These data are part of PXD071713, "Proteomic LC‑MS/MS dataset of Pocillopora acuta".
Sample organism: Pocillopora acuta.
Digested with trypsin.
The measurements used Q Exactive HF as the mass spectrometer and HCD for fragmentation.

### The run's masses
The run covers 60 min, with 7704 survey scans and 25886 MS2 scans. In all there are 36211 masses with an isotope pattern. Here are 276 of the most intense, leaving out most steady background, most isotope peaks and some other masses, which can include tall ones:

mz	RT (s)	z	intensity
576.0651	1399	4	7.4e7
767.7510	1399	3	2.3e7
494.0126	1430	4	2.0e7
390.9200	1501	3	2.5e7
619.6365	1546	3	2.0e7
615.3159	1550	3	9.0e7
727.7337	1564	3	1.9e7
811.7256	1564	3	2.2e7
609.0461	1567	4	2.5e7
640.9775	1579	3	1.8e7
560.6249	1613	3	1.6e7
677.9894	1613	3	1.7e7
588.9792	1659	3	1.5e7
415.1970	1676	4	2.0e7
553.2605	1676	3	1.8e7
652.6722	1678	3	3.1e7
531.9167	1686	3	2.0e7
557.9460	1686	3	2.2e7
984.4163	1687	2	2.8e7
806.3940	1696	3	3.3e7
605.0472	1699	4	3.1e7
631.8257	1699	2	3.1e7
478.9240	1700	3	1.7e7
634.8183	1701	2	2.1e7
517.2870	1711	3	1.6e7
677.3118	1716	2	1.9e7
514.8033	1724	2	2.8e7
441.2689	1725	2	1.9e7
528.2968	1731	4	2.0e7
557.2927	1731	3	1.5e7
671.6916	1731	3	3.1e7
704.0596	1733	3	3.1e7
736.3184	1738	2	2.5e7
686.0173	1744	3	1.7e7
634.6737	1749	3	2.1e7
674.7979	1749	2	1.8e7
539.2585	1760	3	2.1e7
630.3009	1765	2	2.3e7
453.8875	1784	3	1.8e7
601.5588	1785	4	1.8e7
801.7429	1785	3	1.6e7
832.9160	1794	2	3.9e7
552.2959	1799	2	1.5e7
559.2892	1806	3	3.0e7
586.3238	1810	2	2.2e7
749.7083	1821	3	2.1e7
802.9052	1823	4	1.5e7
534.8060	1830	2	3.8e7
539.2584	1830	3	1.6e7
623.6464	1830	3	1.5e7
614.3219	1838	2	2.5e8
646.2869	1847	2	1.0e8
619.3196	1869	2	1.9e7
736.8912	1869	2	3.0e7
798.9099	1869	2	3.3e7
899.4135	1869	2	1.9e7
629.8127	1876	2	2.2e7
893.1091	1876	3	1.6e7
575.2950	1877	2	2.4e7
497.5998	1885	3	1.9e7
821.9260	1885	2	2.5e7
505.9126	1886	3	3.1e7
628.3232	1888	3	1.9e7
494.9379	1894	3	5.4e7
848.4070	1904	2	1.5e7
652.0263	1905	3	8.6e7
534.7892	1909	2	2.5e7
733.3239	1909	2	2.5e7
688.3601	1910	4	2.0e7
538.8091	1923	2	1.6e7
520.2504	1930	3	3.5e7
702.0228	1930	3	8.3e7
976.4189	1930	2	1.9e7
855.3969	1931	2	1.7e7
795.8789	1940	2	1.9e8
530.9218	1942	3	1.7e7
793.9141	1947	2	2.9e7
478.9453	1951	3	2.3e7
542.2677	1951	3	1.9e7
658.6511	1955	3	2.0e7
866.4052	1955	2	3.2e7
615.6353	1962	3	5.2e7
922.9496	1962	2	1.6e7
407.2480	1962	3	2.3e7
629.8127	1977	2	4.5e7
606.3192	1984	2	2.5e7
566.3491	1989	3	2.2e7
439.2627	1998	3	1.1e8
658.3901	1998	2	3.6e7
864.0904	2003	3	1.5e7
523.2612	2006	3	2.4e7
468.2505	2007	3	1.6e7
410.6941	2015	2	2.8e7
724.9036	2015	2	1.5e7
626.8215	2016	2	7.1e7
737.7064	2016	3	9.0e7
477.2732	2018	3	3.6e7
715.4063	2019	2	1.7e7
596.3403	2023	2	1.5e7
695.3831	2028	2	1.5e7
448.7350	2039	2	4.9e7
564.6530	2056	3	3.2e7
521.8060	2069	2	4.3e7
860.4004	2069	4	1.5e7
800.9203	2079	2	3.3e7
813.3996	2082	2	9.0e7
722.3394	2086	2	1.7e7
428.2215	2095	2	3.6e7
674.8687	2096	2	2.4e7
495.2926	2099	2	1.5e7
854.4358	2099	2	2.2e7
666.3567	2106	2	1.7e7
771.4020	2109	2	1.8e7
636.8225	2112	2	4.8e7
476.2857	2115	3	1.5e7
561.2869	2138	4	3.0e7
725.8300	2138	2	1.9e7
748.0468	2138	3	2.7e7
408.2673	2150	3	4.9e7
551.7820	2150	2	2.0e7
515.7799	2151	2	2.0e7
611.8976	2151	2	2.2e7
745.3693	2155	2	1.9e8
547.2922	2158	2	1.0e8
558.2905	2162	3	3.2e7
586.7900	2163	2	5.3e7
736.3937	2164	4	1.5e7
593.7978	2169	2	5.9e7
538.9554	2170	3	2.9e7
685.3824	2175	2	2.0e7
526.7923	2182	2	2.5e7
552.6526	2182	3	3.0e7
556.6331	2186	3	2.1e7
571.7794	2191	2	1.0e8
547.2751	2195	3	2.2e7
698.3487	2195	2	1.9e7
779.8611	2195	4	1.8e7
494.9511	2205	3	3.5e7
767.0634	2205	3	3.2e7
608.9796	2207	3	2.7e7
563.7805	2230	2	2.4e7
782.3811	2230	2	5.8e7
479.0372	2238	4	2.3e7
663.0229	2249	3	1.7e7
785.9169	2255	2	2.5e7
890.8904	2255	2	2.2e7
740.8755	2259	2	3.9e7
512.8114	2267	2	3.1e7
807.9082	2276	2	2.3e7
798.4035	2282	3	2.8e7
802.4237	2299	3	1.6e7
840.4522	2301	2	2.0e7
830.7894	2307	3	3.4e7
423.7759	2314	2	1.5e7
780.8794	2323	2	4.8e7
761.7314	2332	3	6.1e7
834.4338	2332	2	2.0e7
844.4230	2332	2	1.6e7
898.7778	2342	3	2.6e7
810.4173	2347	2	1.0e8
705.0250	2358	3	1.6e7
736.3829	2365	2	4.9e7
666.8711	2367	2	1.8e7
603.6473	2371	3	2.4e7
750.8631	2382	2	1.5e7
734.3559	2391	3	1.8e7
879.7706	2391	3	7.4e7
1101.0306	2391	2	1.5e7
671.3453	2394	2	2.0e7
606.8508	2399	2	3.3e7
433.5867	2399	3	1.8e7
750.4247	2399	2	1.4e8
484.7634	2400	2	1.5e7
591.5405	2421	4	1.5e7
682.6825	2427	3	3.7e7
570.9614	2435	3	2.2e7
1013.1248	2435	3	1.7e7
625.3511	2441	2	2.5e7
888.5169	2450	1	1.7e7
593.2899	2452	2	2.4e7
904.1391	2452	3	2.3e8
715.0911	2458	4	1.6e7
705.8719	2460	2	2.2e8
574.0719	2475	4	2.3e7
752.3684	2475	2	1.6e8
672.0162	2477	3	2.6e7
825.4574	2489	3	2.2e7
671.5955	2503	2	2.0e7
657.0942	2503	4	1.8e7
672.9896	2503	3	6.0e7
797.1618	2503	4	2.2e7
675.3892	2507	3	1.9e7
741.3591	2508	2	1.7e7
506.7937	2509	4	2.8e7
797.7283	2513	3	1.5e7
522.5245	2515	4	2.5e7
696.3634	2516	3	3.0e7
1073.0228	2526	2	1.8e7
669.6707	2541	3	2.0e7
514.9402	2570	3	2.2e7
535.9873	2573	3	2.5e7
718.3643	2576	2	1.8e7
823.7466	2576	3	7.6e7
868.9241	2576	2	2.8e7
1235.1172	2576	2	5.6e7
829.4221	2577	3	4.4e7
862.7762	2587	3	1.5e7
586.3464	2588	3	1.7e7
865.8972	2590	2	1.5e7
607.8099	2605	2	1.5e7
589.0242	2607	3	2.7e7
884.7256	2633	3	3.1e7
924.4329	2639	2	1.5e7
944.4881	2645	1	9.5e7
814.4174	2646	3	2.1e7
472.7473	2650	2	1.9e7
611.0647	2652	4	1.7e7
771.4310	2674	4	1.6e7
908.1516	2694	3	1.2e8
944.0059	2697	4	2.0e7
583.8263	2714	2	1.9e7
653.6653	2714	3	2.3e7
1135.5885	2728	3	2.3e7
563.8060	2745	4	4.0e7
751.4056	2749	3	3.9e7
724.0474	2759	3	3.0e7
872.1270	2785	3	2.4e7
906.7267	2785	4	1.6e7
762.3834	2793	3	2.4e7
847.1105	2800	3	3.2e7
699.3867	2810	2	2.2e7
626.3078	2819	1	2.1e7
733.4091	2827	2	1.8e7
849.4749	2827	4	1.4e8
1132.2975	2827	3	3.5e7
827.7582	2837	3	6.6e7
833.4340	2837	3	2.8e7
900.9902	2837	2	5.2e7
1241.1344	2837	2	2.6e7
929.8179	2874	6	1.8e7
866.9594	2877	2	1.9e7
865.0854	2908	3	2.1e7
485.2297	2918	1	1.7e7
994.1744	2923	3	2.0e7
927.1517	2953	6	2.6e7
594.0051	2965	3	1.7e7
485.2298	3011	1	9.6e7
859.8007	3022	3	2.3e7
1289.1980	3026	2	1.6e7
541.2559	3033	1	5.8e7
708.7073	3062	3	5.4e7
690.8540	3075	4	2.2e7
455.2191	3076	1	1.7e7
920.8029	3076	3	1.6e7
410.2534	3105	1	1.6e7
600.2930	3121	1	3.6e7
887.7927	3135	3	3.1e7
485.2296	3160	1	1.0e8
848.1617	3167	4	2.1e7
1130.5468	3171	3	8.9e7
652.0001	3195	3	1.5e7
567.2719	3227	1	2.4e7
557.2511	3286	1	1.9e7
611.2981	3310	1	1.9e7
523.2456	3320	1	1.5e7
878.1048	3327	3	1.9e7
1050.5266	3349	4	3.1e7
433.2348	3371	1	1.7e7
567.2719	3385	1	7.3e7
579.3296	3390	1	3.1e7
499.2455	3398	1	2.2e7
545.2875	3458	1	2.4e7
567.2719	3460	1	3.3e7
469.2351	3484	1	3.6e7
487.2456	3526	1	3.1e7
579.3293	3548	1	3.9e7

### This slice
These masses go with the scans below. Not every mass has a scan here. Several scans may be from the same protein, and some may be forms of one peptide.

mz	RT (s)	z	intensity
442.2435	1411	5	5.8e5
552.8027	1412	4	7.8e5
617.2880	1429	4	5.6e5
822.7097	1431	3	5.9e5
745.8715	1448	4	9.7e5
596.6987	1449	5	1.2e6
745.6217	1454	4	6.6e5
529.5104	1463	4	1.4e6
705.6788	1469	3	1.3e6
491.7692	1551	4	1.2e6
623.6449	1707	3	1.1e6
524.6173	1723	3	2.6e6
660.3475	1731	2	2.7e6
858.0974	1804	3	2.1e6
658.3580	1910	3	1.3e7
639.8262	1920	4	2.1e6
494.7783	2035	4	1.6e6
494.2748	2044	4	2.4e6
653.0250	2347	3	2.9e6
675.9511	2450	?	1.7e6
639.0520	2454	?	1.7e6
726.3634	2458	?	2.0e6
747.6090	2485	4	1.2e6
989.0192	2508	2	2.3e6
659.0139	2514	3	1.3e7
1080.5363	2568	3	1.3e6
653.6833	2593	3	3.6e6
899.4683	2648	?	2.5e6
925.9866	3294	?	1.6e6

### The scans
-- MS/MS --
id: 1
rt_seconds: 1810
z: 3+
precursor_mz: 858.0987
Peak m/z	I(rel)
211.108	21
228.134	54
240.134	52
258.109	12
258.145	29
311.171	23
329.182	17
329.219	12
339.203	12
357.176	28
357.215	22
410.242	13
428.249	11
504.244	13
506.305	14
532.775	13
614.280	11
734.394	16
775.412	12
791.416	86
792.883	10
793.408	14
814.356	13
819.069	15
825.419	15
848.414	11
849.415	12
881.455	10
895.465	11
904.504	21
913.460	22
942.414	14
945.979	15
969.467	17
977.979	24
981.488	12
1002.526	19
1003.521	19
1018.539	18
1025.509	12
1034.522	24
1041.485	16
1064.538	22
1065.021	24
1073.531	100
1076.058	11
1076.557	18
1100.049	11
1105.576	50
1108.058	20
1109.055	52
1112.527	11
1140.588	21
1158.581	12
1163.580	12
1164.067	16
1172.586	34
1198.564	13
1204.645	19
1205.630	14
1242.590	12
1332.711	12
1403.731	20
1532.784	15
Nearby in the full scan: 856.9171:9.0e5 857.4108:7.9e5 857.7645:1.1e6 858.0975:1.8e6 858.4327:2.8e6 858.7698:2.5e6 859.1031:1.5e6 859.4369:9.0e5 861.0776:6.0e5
What it could be:
* VQEFIELQNKYDGERTDLM(ox)VK as its M+1 isotope	90%
From: Rootletin-like coiled-coil domain-containing protein (pdam_00009995, A0A3M6V0K0, Pocillopora damicornis)
Annotated peaks: b2 = 228.134 | y19++ = 1172.586 | b3 = 357.176 | y17++ = 1034.522 | y16++ = 977.979 | y5++ = 311.171 | y15++ = 913.460 | y9 = 1064.538 | b2-NH3 = 211.108 | y18++ = 1108.058 | y17-CH4SO++ = 1002.526 | y18-CH4SO++ M+1 = 1076.557 | y16-NH3++ = 969.467 | a3 = 329.182 | y19-NH3++ = 1164.067 | y16-CH4SO++ = 945.979 | y4 = 506.305 | y9++ = 532.775 | b4 = 504.244 | y19-H2O++ = 1163.580 | y3-CH4SO = 329.219 | y17-H2O++ = 1025.509 | y18-CH4SO++ = 1076.058 | y15-CH4SO++ = 881.455 | y13++ = 792.883

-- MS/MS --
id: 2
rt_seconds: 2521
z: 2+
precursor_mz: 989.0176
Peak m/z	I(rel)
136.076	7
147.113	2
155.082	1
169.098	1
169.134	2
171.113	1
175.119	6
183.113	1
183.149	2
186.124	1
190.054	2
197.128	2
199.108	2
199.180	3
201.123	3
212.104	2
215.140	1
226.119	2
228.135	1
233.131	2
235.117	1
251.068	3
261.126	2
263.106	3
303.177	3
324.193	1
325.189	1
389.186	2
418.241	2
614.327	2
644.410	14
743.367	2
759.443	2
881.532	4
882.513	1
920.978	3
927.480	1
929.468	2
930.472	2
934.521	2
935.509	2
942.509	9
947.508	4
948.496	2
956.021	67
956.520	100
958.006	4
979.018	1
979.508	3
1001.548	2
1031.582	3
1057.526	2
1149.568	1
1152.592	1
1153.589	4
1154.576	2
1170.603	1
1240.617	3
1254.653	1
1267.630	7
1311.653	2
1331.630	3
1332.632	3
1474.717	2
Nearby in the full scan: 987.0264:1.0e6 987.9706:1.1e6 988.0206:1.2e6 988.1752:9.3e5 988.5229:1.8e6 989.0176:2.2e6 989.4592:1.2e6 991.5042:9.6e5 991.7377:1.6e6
What it could be:
* M(ox)LQSEVNRLEDLLAATR as its M+2 isotope	90%
From: Rootletin-like coiled-coil domain-containing protein (pdam_00009995, A0A3M6V0K0, Pocillopora damicornis)
Annotated peaks: p-CH4SO++ M+1 = 956.520 | p-CH4SO++ = 956.021 | y6 = 644.410 | b11-CH4SO = 1267.630 | y1 = 175.119 | p-NH3++ = 979.508 | b11 M+1 = 1332.632 | b11 = 1331.630 | b2-CH4SO = 197.128 | y7 = 759.443 | a2 = 233.131 | y4 = 418.241 | b3 = 389.186 | b2 = 261.126 | p-H2O++ = 979.018 | b3-CH4SO = 325.189

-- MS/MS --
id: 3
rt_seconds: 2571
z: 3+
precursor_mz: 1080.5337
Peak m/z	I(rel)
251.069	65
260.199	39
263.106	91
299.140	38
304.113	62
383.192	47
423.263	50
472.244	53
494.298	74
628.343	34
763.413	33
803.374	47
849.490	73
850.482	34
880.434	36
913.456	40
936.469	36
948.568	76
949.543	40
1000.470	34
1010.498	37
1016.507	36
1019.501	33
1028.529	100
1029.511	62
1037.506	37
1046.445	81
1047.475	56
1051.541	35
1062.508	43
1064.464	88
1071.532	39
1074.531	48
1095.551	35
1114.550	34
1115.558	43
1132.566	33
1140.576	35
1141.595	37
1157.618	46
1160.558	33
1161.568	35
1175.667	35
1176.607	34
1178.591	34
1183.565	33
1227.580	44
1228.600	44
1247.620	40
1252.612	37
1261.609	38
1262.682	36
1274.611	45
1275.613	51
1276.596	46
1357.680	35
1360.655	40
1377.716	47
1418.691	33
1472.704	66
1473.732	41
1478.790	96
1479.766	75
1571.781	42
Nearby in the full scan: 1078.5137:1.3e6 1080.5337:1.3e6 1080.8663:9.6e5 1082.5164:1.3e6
What it could be:
* GGGSPGSGGYSSLPIGDQSVTDSNLVQQVAYLK as its M+1 isotope	85%
From: Rootletin-like coiled-coil domain-containing protein (pdam_00009995, A0A3M6V0K0, Pocillopora damicornis)
Annotated peaks: y13 = 1478.790 | b13 = 1064.464 | b13-H2O = 1046.445 | y8 = 948.568 | y4 = 494.298 | y7 = 849.490 | int. TDS = 304.113 | b15 M+1 = 1275.613 | y3 = 423.263 | p-NH3+++ = 1074.531 | y12 = 1377.716 | int. PIGD = 383.192 | b15 = 1274.611 | y2 = 260.199 | y10 = 1175.667

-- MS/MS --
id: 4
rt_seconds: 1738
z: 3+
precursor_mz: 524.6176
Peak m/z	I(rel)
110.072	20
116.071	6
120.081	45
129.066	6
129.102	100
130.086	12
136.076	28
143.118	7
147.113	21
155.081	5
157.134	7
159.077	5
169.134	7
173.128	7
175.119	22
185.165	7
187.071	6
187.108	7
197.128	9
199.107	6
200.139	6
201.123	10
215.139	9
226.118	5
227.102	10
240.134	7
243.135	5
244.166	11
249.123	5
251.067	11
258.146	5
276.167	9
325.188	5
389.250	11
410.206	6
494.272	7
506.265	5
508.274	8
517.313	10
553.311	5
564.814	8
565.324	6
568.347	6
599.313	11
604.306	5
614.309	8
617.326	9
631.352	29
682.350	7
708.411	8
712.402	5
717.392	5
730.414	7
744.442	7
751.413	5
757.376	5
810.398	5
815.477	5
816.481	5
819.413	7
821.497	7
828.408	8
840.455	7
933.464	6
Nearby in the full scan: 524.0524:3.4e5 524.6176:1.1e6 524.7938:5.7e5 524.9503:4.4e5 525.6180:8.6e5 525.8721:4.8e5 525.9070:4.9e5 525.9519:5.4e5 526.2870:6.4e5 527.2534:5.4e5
What it could be:
* EKAELGEALNQITR	99%
From: Rootletin-like coiled-coil domain-containing protein (pdam_00009995, A0A3M6V0K0, Pocillopora damicornis)
Annotated peaks: y5 = 631.352 | y1 = 175.119 | y3 = 389.250 | y4 = 517.313 | y2 = 276.167 | b8 = 828.408 | y6 = 744.442 | b2-H2O = 240.134 | b7 = 757.376 | b2 = 258.146 | b8-H2O = 810.398 | y7 = 815.477
Likely also present: IRAEEIQIDVVER/3 at m/z 523.96, with b5 = 599.313 | y5 = 617.326 | b6 = 712.402 | y6 = 730.414 | b7 = 840.455

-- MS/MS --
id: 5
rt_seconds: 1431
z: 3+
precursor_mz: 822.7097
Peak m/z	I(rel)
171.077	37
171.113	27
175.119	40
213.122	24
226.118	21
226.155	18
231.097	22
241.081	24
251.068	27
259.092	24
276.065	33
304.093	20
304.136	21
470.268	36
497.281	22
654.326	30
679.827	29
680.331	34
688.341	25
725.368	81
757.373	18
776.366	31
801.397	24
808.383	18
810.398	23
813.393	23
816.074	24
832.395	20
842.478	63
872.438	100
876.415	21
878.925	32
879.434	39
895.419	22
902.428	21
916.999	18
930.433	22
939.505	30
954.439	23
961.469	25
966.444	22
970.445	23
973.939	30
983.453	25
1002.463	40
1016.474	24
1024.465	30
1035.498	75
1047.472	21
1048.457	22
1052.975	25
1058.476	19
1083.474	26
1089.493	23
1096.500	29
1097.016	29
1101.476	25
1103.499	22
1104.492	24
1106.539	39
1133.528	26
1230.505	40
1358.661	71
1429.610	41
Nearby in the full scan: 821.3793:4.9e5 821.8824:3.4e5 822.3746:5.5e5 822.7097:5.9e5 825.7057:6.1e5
What it could be:
* EELEARDEEEQAYFANEHVR as its M+2 isotope	90%
From: Rootletin-like coiled-coil domain-containing protein (pdam_00009995, A0A3M6V0K0, Pocillopora damicornis)
Annotated peaks: y7 = 872.438 | y6 = 725.368 | y8 = 1035.498 | b12 = 1429.610 | y1 = 175.119 | b10 = 1230.505 | y9 = 1106.539 | y16-NH3++ = 973.939 | y5 = 654.326 | b9 = 1101.476 | b2 = 259.092 | b2-H2O = 241.081 | a2 = 231.097

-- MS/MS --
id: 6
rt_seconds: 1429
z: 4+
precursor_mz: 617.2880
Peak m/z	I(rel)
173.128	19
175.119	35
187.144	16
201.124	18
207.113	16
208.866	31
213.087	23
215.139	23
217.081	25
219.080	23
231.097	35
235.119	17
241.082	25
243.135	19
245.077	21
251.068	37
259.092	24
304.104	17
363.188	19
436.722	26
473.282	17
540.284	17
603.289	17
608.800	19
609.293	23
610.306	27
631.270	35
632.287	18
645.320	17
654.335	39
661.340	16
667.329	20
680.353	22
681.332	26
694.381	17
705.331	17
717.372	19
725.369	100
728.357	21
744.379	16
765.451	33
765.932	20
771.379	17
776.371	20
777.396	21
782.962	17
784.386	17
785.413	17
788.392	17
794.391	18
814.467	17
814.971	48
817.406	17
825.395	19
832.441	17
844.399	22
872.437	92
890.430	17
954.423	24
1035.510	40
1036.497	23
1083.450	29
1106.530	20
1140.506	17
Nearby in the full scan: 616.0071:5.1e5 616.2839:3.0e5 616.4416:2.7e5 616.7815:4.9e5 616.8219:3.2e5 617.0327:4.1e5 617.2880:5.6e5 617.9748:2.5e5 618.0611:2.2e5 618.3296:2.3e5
What it could be:
* EELEARDEEEQAYFANEHVR as its M+2 isotope	90%
From: Rootletin-like coiled-coil domain-containing protein (pdam_00009995, A0A3M6V0K0, Pocillopora damicornis)
Annotated peaks: y6 = 725.369 | y7 = 872.437 | y8 = 1035.510 | y5 = 654.335 | y1 = 175.119 | a2 = 231.097 | b9-H2O = 1083.450 | y7++ = 436.722 | b2-H2O = 241.082 | b8-H2O = 954.423 | b2 = 259.092 | y10-NH3++ = 609.293 | b6 = 728.357 | y9 = 1106.530 | y10-H2O++ = 608.800 | y6++ = 363.188 | y4 = 540.284

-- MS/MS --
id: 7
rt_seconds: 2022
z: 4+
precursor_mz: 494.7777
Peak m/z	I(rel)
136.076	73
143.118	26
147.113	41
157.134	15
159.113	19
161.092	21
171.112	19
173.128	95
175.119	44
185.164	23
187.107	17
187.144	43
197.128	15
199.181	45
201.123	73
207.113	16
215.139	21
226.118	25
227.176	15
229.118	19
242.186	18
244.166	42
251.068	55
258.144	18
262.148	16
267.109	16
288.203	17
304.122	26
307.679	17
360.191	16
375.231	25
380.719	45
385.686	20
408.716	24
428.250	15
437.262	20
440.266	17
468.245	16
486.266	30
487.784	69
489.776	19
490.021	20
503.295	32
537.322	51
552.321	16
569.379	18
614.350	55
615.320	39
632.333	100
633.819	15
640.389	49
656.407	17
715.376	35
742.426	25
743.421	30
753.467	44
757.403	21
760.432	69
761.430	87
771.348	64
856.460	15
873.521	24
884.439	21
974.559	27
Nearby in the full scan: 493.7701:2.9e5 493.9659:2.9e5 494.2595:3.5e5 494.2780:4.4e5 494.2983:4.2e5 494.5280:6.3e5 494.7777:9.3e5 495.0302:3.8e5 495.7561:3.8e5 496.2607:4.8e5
What it could be:
* QSSLKEDIVTLKEQLSR as its M+2 isotope	90%
* Q(deam)SSLKEDIVTLKEQLSR as its M+1 isotope	5%
A deamidated peptide is hard to tell from a heavier isotope of the unmodified one.
From: Rootletin-like coiled-coil domain-containing protein (pdam_00009995, A0A3M6V0K0, Pocillopora damicornis)
Annotated peaks for the leading candidate: y5 = 632.333 | y6 M+1 = 761.430 | y6 = 760.432 | y8++ = 487.784 | b7-NH3 = 771.348 | y9++ = 537.322 | y6++ = 380.719 | y1 = 175.119 | y5-NH3 = 615.320 | y4 = 503.295 | y4-NH3 = 486.266 | y8 = 974.559 | y6-H2O = 742.426 | y3 = 375.231 | y7 = 873.521 | b8-NH3 = 884.439 | y7++ = 437.262 | p-NH3++++ = 490.021 | b7-H2O++ = 385.686 | p-H2O++++ = 489.776 | y2 = 262.148 | y7-H2O++ = 428.250

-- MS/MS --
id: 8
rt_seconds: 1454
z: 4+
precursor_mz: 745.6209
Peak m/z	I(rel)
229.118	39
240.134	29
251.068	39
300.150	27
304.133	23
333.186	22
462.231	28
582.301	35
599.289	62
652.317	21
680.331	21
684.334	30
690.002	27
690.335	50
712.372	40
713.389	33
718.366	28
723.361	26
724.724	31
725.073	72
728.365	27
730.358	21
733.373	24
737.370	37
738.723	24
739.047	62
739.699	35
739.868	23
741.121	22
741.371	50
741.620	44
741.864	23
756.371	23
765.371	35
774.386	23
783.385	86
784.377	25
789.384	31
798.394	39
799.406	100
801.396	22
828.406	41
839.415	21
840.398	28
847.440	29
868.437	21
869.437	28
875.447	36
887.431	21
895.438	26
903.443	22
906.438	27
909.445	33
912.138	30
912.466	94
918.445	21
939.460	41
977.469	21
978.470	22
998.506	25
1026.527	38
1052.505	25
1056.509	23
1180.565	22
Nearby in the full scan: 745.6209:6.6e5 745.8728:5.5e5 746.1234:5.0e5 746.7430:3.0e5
What it could be:
* VEQEKVDLDTEKSSLDHNLSIHEASR	99%
From: Rootletin-like coiled-coil domain-containing protein (pdam_00009995, A0A3M6V0K0, Pocillopora damicornis)
Annotated peaks: y7 = 799.406 | y14++ = 783.385 | y5 = 599.289 | p-NH3++++ = 741.371 | b18+++ M+1 = 690.335 | p-NH3++++ M+1 = 741.620 | b7 = 828.406 | y6 = 712.372 | b2 = 229.118 | y9 = 1026.527 | y10++ = 582.301 | b6 = 713.389 | y21+++ = 789.384 | y15++ = 847.440 | y4 = 462.231 | b18+++ = 690.002 | y5++ = 300.150 | y14-H2O++ = 774.386 | y13++ = 739.868 | y20+++ = 756.371 | b9 = 1056.509 | p-H2O++++ = 741.121 | y3 = 333.186 | y16-NH3++ = 903.443 | b17++ = 977.469 | y18+++ = 680.331

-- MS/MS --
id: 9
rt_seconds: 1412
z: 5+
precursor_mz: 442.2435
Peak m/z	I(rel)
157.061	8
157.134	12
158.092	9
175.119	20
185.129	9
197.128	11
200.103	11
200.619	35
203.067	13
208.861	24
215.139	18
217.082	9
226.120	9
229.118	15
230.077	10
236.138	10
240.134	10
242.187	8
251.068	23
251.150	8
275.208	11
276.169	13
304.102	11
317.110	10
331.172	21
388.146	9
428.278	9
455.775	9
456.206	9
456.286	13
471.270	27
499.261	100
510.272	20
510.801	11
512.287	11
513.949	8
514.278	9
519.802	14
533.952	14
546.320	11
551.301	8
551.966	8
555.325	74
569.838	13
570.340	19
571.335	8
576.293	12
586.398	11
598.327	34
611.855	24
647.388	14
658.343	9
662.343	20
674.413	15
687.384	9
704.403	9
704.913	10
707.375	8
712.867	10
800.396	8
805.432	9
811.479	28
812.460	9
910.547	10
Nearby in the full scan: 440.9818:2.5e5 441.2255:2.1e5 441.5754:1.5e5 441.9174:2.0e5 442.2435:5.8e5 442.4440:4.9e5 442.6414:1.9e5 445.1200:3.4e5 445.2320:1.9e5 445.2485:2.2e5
What it could be:
* SRSPAVSDNALAQVHSAIQKK	99%
From: Rootletin-like coiled-coil domain-containing protein (pdam_00009995, A0A3M6V0K0, Pocillopora damicornis)
Annotated peaks: b5 = 499.261 | y10++ = 555.325 | b6 = 598.327 | y7 = 811.479 | a5 = 471.270 | b3 = 331.172 | y6 = 674.413 | y9++ = 519.802 | y12++ = 647.388 | b12-H2O++ = 576.293 | y9-H2O++ = 510.801 | y10-H2O++ = 546.320 | y2 = 275.208 | y8 = 910.547 | int. SDN = 317.110 | y13++ = 704.403 | y15++ = 805.432 | y8++ = 455.775 | int. SDNA = 388.146 | b8 = 800.396

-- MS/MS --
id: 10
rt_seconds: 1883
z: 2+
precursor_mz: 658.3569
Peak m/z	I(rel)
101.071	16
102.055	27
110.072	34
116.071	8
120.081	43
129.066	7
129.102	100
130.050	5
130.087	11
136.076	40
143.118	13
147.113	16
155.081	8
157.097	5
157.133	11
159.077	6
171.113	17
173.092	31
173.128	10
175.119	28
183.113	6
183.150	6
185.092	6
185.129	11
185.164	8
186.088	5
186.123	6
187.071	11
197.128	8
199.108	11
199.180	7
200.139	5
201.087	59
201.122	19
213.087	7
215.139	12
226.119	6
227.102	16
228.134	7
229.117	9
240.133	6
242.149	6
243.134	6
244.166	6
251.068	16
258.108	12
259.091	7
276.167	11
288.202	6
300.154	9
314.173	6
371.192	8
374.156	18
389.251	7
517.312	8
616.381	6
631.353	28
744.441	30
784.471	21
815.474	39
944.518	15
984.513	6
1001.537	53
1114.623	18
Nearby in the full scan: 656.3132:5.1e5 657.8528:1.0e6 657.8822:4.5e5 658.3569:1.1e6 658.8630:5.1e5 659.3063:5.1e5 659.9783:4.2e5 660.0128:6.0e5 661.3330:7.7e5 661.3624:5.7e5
What it could be:
* AELGEALNQITR as its M+1 isotope	99%
From: Rootletin-like coiled-coil domain-containing protein (pdam_00009995, A0A3M6V0K0, Pocillopora damicornis)
Annotated peaks: b2 = 201.087 | y9 = 1001.537 | y7 = 815.474 | a2 = 173.092 | y6 = 744.441 | y5 = 631.353 | y1 = 175.119 | E immonium = 102.055 | y10 = 1114.623 | Q immonium = 101.071 | y8 = 944.518 | int. GEA = 258.108 | y2 = 276.167 | int. ELG = 300.154 | b4 = 371.192 | y4 = 517.312 | y3 = 389.251 | b3 = 314.173 | y9-NH3 = 984.513

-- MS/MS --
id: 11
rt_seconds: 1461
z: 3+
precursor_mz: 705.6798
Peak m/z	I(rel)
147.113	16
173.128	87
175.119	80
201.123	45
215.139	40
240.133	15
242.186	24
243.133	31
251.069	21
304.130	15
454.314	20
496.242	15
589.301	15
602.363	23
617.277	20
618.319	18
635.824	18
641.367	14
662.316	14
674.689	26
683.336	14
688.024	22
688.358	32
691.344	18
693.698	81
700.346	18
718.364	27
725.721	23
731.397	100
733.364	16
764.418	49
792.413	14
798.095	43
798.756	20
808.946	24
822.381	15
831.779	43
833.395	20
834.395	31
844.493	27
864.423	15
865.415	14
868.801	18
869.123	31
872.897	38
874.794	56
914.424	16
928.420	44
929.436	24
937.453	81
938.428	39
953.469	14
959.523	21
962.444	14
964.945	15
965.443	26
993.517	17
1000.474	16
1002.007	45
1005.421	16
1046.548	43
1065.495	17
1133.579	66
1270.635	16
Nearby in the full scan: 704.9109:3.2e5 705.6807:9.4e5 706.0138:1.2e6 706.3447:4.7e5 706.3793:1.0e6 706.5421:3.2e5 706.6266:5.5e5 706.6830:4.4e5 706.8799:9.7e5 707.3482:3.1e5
What it could be:
* LKETEDEHSSDLENSLIR	99%
From: Rootletin-like coiled-coil domain-containing protein (pdam_00009995, A0A3M6V0K0, Pocillopora damicornis)
Annotated peaks: y6 = 731.397 | y1 = 175.119 | y10 = 1133.579 | y16-H2O++ = 928.420 | y9 = 1046.548 | y15++ = 872.897 | y7 = 844.493 | b2 = 242.186 | y5 = 602.363 | y8 = 959.523 | y11++ = 635.824 | y12-H2O++ = 691.344 | y12++ = 700.346 | y11 = 1270.635 | b16++ = 914.424 | y14++ = 822.381 | b17-NH3++ = 962.444

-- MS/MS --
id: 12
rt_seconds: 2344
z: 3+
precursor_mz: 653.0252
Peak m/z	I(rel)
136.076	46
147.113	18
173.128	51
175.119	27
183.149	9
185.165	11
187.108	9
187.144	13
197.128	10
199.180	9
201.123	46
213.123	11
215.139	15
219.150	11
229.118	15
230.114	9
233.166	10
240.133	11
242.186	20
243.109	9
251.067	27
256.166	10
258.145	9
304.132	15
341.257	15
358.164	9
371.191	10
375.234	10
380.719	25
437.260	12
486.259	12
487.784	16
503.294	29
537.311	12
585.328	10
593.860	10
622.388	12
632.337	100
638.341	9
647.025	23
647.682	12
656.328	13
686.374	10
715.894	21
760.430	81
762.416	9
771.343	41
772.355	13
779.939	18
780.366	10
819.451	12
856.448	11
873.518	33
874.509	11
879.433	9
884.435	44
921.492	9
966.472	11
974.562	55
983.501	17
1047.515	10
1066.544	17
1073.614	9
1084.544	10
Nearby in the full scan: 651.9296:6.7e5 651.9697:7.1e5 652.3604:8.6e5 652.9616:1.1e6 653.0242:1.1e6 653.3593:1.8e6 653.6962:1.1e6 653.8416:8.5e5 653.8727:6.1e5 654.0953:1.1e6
What it could be:
* (pyro)-QSSLKEDIVTLKEQLSR	99%
From: Rootletin-like coiled-coil domain-containing protein (pdam_00009995, A0A3M6V0K0, Pocillopora damicornis)
Annotated peaks: y5 = 632.337 | y6 = 760.430 | y8 = 974.562 | int. SL-CO = 173.128 | int. SL = 201.123 | b8 = 884.435 | b7 = 771.343 | y7 = 873.518 | y4 = 503.294 | y1 = 175.119 | y6++ = 380.719 | p-H2O+++ = 647.025 | y12++ = 715.894 | int. LK = 242.186 | y13++ = 779.939 | b9 = 983.501 | b10-H2O = 1066.544 | y8++ = 487.784 | int. TL = 215.139 | int. DI = 229.118 | int. TL-CO = 187.144 | b6 = 656.328 | y4-NH3 = 486.259 | y9++ = 537.311 | y7++ = 437.260 | int. KE-H2O = 240.133 | b9-NH3 = 966.472 | y3 = 375.234 | int. TL-H2O = 197.128 | y10++ = 593.860 | b10 = 1084.544 | int. EQL = 371.191 | int. KE = 258.145

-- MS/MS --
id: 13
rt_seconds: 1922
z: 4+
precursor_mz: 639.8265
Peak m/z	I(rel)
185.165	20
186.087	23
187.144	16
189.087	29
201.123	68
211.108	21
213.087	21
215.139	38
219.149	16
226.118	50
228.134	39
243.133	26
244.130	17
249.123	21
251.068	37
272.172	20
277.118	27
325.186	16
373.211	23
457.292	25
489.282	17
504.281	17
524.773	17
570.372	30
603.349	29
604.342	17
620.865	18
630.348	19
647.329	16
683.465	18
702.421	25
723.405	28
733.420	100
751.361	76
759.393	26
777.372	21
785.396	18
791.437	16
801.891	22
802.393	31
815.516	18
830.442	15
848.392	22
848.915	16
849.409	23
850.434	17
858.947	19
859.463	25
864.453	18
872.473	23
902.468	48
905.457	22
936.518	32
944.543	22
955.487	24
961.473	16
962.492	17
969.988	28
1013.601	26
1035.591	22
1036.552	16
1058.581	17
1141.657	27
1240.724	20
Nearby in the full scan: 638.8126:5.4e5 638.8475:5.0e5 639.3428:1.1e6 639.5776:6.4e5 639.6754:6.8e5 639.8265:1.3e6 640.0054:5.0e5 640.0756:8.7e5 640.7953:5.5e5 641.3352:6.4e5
What it could be:
* VQEFIELQNKYDGERTDLMVK as its M+1 isotope	80%
From: Rootletin-like coiled-coil domain-containing protein (pdam_00009995, A0A3M6V0K0, Pocillopora damicornis), if the peptide is right
Annotated peaks: b2 = 228.134 | y16++ = 969.988 | b7 = 859.463 | y15++ = 905.457 | b2-NH3 = 211.108 | y9++ = 524.773 | y16-NH3++ = 961.473 | y14++ = 848.915

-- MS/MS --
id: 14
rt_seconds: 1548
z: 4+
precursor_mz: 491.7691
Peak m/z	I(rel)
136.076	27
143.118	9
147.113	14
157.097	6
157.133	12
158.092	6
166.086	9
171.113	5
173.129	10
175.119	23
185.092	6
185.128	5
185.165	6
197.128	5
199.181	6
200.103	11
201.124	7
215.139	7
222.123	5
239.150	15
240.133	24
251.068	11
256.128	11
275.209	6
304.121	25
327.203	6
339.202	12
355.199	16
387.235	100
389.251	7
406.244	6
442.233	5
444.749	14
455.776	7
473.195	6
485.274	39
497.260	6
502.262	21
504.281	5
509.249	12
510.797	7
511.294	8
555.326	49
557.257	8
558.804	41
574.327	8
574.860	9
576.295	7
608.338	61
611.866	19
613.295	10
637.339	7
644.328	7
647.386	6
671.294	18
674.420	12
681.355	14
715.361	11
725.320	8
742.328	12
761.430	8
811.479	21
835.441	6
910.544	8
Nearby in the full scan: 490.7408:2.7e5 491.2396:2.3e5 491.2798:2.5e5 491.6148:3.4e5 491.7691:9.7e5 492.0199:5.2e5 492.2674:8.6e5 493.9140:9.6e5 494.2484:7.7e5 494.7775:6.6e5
Relative to scan 9, this peptide measures about 243.13 Da lighter. Shared peaks include scan 9's y2, y6, y7, y8, y8++, y10++ and y12++. Moved by the same mass: that scan's b5 to 256.128 (b3 here), b6 to 355.199 (b4 here), b8 to 557.257 (b6 here).
What it could be:
* SPAVSDNALAQVHSAIQKK	99%
From: Rootletin-like coiled-coil domain-containing protein (pdam_00009995, A0A3M6V0K0, Pocillopora damicornis)
Annotated peaks: y10++ = 555.326 | y7 = 811.479 | y11++ = 611.866 | b7 = 671.294 | b4 = 355.199 | y1 = 147.113 | b8 = 742.328 | y6 = 674.420 | b3 = 256.128 | y9-NH3++ = 511.294 | y8 = 910.544 | b6 = 557.257 | b8-NH3 = 725.320 | y8++ = 455.776 | y9-H2O++ = 510.797 | y2 = 275.209 | y7++ = 406.244 | y12++ = 647.386 | b2 = 185.092 | a4 = 327.203 | a2 = 157.097 | b5 = 442.233

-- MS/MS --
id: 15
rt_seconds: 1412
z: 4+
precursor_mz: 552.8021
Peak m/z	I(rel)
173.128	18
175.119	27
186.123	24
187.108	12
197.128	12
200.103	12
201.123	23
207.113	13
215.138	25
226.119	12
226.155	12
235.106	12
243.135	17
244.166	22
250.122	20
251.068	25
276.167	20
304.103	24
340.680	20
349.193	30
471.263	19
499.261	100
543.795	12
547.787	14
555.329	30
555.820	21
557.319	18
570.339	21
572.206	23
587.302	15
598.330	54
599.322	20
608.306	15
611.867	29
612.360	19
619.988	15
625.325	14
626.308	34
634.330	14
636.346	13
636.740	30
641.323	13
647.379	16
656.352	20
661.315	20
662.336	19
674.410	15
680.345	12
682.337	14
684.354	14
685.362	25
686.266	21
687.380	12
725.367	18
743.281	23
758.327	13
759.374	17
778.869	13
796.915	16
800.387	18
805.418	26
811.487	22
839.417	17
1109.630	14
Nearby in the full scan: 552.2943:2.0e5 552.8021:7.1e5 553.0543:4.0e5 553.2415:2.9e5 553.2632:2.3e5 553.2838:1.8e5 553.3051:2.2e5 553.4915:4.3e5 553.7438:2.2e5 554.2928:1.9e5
What it could be:
* SRSPAVSDNALAQVHSAIQKK as its M+1 isotope	85%
* SRSPAVSDN(deam)ALAQVHSAIQKK	5%
A deamidated peptide is hard to tell from a heavier isotope of the unmodified one.
From: Rootletin-like coiled-coil domain-containing protein (pdam_00009995, A0A3M6V0K0, Pocillopora damicornis)
Annotated peaks for the leading candidate: b5 = 499.261 | b6 = 598.330 | y10++ = 555.329 | y11++ = 611.867 | b7 = 685.362 | y7 = 811.487 | a6 = 570.339 | a5 = 471.263 | b8 = 800.387 | y12++ = 647.379 | y15-NH3++ = 796.915 | y6 = 674.410 | y10 = 1109.630

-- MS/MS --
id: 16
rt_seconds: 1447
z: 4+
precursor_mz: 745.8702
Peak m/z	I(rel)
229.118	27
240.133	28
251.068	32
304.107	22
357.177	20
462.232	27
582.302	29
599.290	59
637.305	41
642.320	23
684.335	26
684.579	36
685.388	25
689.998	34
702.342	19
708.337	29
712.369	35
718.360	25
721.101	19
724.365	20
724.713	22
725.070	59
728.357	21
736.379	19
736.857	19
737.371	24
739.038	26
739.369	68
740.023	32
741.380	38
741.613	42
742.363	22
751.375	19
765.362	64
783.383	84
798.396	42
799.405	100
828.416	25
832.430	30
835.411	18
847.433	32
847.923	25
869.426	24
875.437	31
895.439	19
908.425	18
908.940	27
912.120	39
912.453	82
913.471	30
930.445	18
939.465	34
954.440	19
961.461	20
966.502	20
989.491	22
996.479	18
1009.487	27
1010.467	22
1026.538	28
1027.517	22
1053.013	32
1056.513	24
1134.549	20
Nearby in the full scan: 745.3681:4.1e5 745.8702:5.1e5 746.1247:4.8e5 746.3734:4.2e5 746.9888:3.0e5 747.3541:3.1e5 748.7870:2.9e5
What it could be:
* VEQEKVDLDTEKSSLDHNLSIHEASR as its M+1 isotope	98%
From: Rootletin-like coiled-coil domain-containing protein (pdam_00009995, A0A3M6V0K0, Pocillopora damicornis)
Annotated peaks: y7 = 799.405 | y14++ = 783.383 | y5 = 599.290 | p-NH3++++ = 741.380 | y6 = 712.369 | b18+++ = 689.998 | y15++ = 847.433 | y10++ = 582.302 | y9 = 1026.538 | b2 = 229.118 | b16++ = 908.940 | y9-NH3 = 1009.487 | y4 = 462.232 | b7 = 828.416 | b9 = 1056.513 | b13-H2O++ = 742.363 | b20++ = 1134.549 | b3 = 357.177 | b13++ = 751.375

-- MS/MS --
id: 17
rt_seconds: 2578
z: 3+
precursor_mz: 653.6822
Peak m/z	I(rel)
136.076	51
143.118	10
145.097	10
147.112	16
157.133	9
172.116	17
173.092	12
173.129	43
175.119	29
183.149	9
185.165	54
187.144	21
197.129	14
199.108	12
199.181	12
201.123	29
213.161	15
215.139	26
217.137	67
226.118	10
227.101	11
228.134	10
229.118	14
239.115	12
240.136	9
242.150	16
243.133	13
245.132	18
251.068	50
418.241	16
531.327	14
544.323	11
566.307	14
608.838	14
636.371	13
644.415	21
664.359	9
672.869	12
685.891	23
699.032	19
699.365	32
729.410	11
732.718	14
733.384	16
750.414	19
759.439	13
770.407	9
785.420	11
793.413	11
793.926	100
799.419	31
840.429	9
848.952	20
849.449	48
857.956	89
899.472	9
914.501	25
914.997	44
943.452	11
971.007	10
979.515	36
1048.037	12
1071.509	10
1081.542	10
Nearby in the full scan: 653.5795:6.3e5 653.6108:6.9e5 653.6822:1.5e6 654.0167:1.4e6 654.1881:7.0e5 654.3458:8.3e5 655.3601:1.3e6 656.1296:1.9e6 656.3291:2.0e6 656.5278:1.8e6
What it could be:
* MLQSEVNRLEDLLAATR	99%
From: Rootletin-like coiled-coil domain-containing protein (pdam_00009995, A0A3M6V0K0, Pocillopora damicornis)
Annotated peaks: y14++ = 793.926 | y15++ = 857.956 | a2 = 217.137 | y15-NH3++ = 849.449 | y16++ M+1 = 914.997 | y1 = 175.119 | y16++ = 914.501 | y12++ = 685.891 | y6 = 644.415 | y15-H2O++ = 848.952 | y13++ = 750.414 | b2 = 245.132 | y4 = 418.241 | y5 = 531.327 | y7 = 759.439 | y14-NH3++ = 785.420

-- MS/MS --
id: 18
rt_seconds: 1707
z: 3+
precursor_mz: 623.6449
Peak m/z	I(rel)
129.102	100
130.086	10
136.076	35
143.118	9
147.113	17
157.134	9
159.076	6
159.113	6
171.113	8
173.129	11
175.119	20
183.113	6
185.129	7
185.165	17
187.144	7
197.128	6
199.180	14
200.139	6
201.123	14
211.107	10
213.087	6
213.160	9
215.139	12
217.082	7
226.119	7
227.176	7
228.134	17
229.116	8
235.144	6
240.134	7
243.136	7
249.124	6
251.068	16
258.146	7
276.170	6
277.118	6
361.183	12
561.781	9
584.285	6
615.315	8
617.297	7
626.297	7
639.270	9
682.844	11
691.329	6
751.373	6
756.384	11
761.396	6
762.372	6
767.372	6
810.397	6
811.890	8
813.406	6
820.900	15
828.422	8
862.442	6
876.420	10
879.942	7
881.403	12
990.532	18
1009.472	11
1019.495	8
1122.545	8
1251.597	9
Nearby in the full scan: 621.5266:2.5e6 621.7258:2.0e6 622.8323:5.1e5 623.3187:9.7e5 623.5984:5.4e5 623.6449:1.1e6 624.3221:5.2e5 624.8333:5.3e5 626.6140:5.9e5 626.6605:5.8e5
What it could be:
* VQEFIELQNKYDGER as its M+1 isotope	99%
From: Rootletin-like coiled-coil domain-containing protein (pdam_00009995, A0A3M6V0K0, Pocillopora damicornis)
Annotated peaks: Y immonium = 136.076 | y1 = 175.119 | b2 = 228.134 | y13++ = 820.900 | y7 = 881.403 | y3 = 361.183 | y12++ = 756.384 | y11++ = 682.844 | y8 = 1009.472 | b2-NH3 = 211.107 | y14-NH3++ = 876.420 | y5 = 639.270 | y9++ = 561.781 | y10 = 1251.597 | y9 = 1122.545 | y13-H2O++ = 811.890 | y10++ = 626.297 | y6 = 767.372 | a2 = 200.139

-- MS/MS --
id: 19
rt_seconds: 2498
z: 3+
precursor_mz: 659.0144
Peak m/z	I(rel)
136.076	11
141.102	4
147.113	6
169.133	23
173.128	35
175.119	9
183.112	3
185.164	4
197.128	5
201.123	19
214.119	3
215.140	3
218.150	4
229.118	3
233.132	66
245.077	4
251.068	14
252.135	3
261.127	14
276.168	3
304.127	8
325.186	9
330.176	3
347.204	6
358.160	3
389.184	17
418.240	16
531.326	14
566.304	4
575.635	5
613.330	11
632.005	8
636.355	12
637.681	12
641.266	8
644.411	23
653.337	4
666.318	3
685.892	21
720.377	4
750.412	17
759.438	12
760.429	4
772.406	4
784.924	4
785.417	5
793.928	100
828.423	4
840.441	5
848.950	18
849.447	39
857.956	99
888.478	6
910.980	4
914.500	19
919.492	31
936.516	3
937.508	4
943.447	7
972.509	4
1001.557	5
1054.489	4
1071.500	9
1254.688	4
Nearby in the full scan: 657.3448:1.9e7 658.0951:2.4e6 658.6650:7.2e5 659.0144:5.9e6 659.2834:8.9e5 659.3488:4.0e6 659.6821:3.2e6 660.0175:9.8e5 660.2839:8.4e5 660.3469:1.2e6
Relative to scan 17, the neutral mass is about 16.00 Da heavier. Recurring here: that scan's y5, y6, y7, y12++, y13++, y14++, y15++ and y16++. Shifted by that mass: scan 17's b2 to 261.127.
What it could be:
* M(ox)LQSEVNRLEDLLAATR	99%
From: Rootletin-like coiled-coil domain-containing protein (pdam_00009995, A0A3M6V0K0, Pocillopora damicornis)
Annotated peaks: y14++ = 793.928 | y15++ = 857.956 | a2 = 233.132 | y15-NH3++ = 849.447 | y6 = 644.411 | y12++ = 685.892 | int. EV-CO = 201.123 | y16++ = 914.500 | y15-H2O++ = 848.950 | y13++ = 750.412 | b3 = 389.184 | y4 = 418.240 | b2 = 261.127 | y5 = 531.326 | y11++ = 636.355 | y7 = 759.438 | p-CH4SO+++ = 637.681 | y1 = 175.119 | b3-CH4SO = 325.186 | y8 = 888.478 | y3 = 347.204 | y9 = 1001.557 | y14-NH3++ = 785.417 | b2-CH4SO = 197.128 | p-NH3+++ = 653.337 | y11-NH3 = 1254.688 | y14-H2O++ = 784.924 | int. ED = 245.077 | y2 = 276.168 | b11++ = 666.318 | int. EV = 229.118 | int. LED = 358.160 | int. VN = 214.119 | y3-NH3 = 330.176

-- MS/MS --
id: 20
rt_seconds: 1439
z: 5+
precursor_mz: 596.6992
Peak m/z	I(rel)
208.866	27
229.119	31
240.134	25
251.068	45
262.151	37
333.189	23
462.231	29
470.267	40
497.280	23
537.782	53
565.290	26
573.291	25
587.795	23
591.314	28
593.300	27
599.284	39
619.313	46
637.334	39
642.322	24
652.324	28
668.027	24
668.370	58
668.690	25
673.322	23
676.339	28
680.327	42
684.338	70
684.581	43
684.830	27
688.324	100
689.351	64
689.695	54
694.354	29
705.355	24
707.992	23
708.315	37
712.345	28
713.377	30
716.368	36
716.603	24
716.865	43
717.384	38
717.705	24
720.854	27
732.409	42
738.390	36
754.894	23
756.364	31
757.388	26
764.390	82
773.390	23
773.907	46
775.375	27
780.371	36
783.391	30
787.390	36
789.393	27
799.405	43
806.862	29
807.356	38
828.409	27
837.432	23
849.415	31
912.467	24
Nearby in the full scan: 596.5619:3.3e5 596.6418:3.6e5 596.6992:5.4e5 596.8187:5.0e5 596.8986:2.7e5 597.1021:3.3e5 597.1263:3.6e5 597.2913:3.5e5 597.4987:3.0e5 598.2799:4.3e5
Same neutral mass as scan 8, at another charge and at about the same time. Recurring here: scan 8's y3, y4, y5, y7, y14++, y18+++, y20+++ and y21+++.
What it could be:
* VEQEKVDLDTEKSSLDHNLSIHEASR	90%
From: Rootletin-like coiled-coil domain-containing protein (pdam_00009995, A0A3M6V0K0, Pocillopora damicornis)
Annotated peaks: y7 = 799.405 | y18+++ = 680.327 | y5 = 599.284 | y2 = 262.151 | b2 = 229.119 | y20+++ = 756.364 | b6 = 713.377 | y14++ = 783.391 | y6-H2O = 694.354 | y4 = 462.231 | b7 = 828.409 | p-NH3^5 = 593.300 | y21+++ = 789.393 | y15+++ = 565.290 | y10-H2O++ = 573.291 | y3 = 333.189

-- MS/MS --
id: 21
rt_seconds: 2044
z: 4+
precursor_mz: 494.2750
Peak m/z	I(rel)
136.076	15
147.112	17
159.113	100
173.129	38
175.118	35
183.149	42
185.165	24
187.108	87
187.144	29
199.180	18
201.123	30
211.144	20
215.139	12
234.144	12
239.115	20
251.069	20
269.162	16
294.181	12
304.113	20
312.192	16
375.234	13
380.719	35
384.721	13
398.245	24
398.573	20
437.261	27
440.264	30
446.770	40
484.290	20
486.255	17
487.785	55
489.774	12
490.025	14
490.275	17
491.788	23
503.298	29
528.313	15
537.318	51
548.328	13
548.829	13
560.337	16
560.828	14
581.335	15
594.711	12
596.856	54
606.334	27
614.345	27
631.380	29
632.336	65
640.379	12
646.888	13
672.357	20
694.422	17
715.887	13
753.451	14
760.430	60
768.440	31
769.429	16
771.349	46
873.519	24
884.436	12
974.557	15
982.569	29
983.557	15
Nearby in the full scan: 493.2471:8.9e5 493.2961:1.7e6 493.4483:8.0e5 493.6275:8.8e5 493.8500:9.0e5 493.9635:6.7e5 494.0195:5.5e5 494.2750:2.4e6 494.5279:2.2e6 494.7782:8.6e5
Compared with scan 12, the neutral mass is about 17.02 Da heavier. Recurring here: that scan's y5, y6, y6++, y7, y7++, y8, y8++ and y9++.
What it could be:
* QSSLKEDIVTLKEQLSR	99%
From: Rootletin-like coiled-coil domain-containing protein (pdam_00009995, A0A3M6V0K0, Pocillopora damicornis)
Annotated peaks: y5 = 632.336 | y6 = 760.430 | y8++ = 487.785 | y9++ = 537.318 | b7-NH3 = 771.349 | y6++ = 380.719 | y1 = 175.118 | y4 = 503.298 | y7++ = 437.261 | y7 = 873.519 | p-NH3++++ M+1 = 490.275 | int. LKED = 486.255 | y9-H2O++ = 528.313 | y8 = 974.557 | p-NH3++++ = 490.025 | y3 = 375.234 | p-H2O++++ = 489.774 | b8-NH3 = 884.436
Likely also present: SVVPITLHAIAAASK/3 at m/z 493.30, with y1 = 147.112 | b2 = 187.108 | y2 = 234.144 | y6 = 560.337 | y7 = 631.380 | y8 = 768.440 | y10 = 982.569

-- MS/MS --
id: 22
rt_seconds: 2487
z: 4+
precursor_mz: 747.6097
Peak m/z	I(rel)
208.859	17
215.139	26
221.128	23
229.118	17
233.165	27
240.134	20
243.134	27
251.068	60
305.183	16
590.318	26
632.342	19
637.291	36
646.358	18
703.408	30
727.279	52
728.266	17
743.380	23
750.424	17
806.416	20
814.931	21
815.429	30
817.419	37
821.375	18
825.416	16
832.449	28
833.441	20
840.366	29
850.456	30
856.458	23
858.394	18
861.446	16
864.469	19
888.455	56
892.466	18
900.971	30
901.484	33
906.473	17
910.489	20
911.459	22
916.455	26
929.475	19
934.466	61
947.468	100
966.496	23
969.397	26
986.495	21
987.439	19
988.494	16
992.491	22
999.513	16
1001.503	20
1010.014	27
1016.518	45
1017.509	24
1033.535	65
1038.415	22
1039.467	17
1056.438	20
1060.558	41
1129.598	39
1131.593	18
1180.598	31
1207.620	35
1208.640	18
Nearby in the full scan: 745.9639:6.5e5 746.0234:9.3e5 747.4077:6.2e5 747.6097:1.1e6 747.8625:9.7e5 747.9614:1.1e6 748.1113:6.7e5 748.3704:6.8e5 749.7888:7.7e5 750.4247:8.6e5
What it could be:
* HSMNEQLESMTAEIEKLQAANSELQR	99%
From: Rootletin-like coiled-coil domain-containing protein (pdam_00009995, A0A3M6V0K0, Pocillopora damicornis)
Annotated peaks: y8 = 888.455 | b6 = 727.279 | y9 = 1016.518 | y10 = 1129.598 | y7 = 817.419 | y15++ = 850.456 | y16++ = 900.971 | y14++ M+1 = 815.429 | b7 = 840.366 | y18++ = 1010.014 | b8 = 969.397 | y17++ = 966.496 | b9-H2O = 1038.415 | y14++ = 814.931 | b9 = 1056.438 | y14-NH3++ = 806.416 | y18-NH3++ = 1001.503 | y5 = 632.342 | y16-NH3++ = 892.466 | y13++ = 750.424

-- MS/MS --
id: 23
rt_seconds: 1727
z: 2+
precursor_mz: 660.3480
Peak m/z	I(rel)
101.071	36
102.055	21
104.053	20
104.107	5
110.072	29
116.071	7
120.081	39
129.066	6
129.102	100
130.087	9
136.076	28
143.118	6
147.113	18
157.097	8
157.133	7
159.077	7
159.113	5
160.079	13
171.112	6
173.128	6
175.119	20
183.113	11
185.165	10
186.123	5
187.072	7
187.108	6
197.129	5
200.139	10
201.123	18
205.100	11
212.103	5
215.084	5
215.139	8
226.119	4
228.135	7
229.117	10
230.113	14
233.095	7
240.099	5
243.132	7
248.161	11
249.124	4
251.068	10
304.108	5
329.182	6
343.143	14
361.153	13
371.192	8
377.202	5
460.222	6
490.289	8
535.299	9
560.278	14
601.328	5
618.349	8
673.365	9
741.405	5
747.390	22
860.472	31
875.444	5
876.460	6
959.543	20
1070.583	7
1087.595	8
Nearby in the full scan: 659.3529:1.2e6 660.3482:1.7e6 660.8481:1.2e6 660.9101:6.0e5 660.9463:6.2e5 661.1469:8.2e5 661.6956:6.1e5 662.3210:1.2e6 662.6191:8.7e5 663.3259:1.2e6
What it could be:
* MTQVIEQLETK	99%
From: Rootletin-like coiled-coil domain-containing protein (pdam_00009995, A0A3M6V0K0, Pocillopora damicornis)
Annotated peaks: y1-H2O = 129.102 | Q immonium = 101.071 | y7 = 860.472 | y6 = 747.390 | E immonium = 102.055 | M immonium = 104.053 | y8 = 959.543 | y1 = 147.113 | b3-H2O = 343.143 | b3 = 361.153 | a2 = 205.100 | y2 = 248.161 | y1-NH3 = 130.087 | y9-H2O++ = 535.299 | y5 = 618.349 | y9 = 1087.595 | int. IEQ = 371.192 | y4 = 490.289 | b2 = 233.095 | y9-NH3 = 1070.583 | b4 = 460.222 | int. TQV = 329.182 | y5-NH3 = 601.328 | y3 = 377.202 | b2-H2O = 215.084

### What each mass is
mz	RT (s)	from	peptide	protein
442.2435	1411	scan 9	SRSPAVSDNALAQVHSAIQKK	Rootletin-like coiled-coil domain-containing protein (A0A3M6V0K0)
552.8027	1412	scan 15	SRSPAVSDNALAQVHSAIQKK as its M+1 isotope	Rootletin-like coiled-coil domain-containing protein (A0A3M6V0K0)
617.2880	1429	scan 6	EELEARDEEEQAYFANEHVR as its M+2 isotope	Rootletin-like coiled-coil domain-containing protein (A0A3M6V0K0)
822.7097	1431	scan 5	EELEARDEEEQAYFANEHVR as its M+2 isotope	Rootletin-like coiled-coil domain-containing protein (A0A3M6V0K0)
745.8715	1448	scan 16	VEQEKVDLDTEKSSLDHNLSIHEASR as its M+1 isotope	Rootletin-like coiled-coil domain-containing protein (A0A3M6V0K0)
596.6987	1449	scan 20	VEQEKVDLDTEKSSLDHNLSIHEASR	Rootletin-like coiled-coil domain-containing protein (A0A3M6V0K0)
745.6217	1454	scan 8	VEQEKVDLDTEKSSLDHNLSIHEASR	Rootletin-like coiled-coil domain-containing protein (A0A3M6V0K0)
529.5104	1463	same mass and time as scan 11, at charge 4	LKETEDEHSSDLENSLIR	Rootletin-like coiled-coil domain-containing protein (A0A3M6V0K0)
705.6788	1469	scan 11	LKETEDEHSSDLENSLIR	Rootletin-like coiled-coil domain-containing protein (A0A3M6V0K0)
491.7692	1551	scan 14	SPAVSDNALAQVHSAIQKK	Rootletin-like coiled-coil domain-containing protein (A0A3M6V0K0)
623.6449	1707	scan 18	VQEFIELQNKYDGER as its M+1 isotope	Rootletin-like coiled-coil domain-containing protein (A0A3M6V0K0)
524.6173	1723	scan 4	EKAELGEALNQITR	Rootletin-like coiled-coil domain-containing protein (A0A3M6V0K0)
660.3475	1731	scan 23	MTQVIEQLETK	Rootletin-like coiled-coil domain-containing protein (A0A3M6V0K0)
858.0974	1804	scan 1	VQEFIELQNKYDGERTDLM(ox)VK as its M+1 isotope	Rootletin-like coiled-coil domain-containing protein (A0A3M6V0K0)
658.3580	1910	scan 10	AELGEALNQITR as its M+1 isotope	Rootletin-like coiled-coil domain-containing protein (A0A3M6V0K0)
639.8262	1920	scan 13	VQEFIELQNKYDGERTDLMVK as its M+1 isotope (uncertain)	Rootletin-like coiled-coil domain-containing protein (A0A3M6V0K0), if the peptide is right
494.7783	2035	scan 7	QSSLKEDIVTLKEQLSR as its M+2 isotope	Rootletin-like coiled-coil domain-containing protein (A0A3M6V0K0)
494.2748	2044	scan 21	QSSLKEDIVTLKEQLSR	Rootletin-like coiled-coil domain-containing protein (A0A3M6V0K0)
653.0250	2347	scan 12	(pyro)-QSSLKEDIVTLKEQLSR	Rootletin-like coiled-coil domain-containing protein (A0A3M6V0K0)
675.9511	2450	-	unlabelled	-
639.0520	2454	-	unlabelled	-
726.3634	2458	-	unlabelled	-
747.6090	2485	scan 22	HSMNEQLESMTAEIEKLQAANSELQR	Rootletin-like coiled-coil domain-containing protein (A0A3M6V0K0)
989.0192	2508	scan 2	M(ox)LQSEVNRLEDLLAATR as its M+2 isotope	Rootletin-like coiled-coil domain-containing protein (A0A3M6V0K0)
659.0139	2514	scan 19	M(ox)LQSEVNRLEDLLAATR	Rootletin-like coiled-coil domain-containing protein (A0A3M6V0K0)
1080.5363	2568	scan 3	GGGSPGSGGYSSLPIGDQSVTDSNLVQQVAYLK as its M+1 isotope	Rootletin-like coiled-coil domain-containing protein (A0A3M6V0K0)
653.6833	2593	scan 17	MLQSEVNRLEDLLAATR	Rootletin-like coiled-coil domain-containing protein (A0A3M6V0K0)
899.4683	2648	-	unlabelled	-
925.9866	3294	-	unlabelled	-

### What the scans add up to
- Scans 1, 2, 3, 4, 5, 6, 7, 8, 9, 10, 11, 12, 14, 15, 16, 17, 18, 19, 20, 21, 22 and 23: 14 peptides of Rootletin-like coiled-coil domain-containing protein (pdam_00009995, A0A3M6V0K0, Pocillopora damicornis). These scans cover residues 72-88, 111-143, 220-237, 285-304, 384-404, 531-551, 633-658, 684-711, 810-835 and 848-861 of its 2148 residues. Scan 13 may belong here too.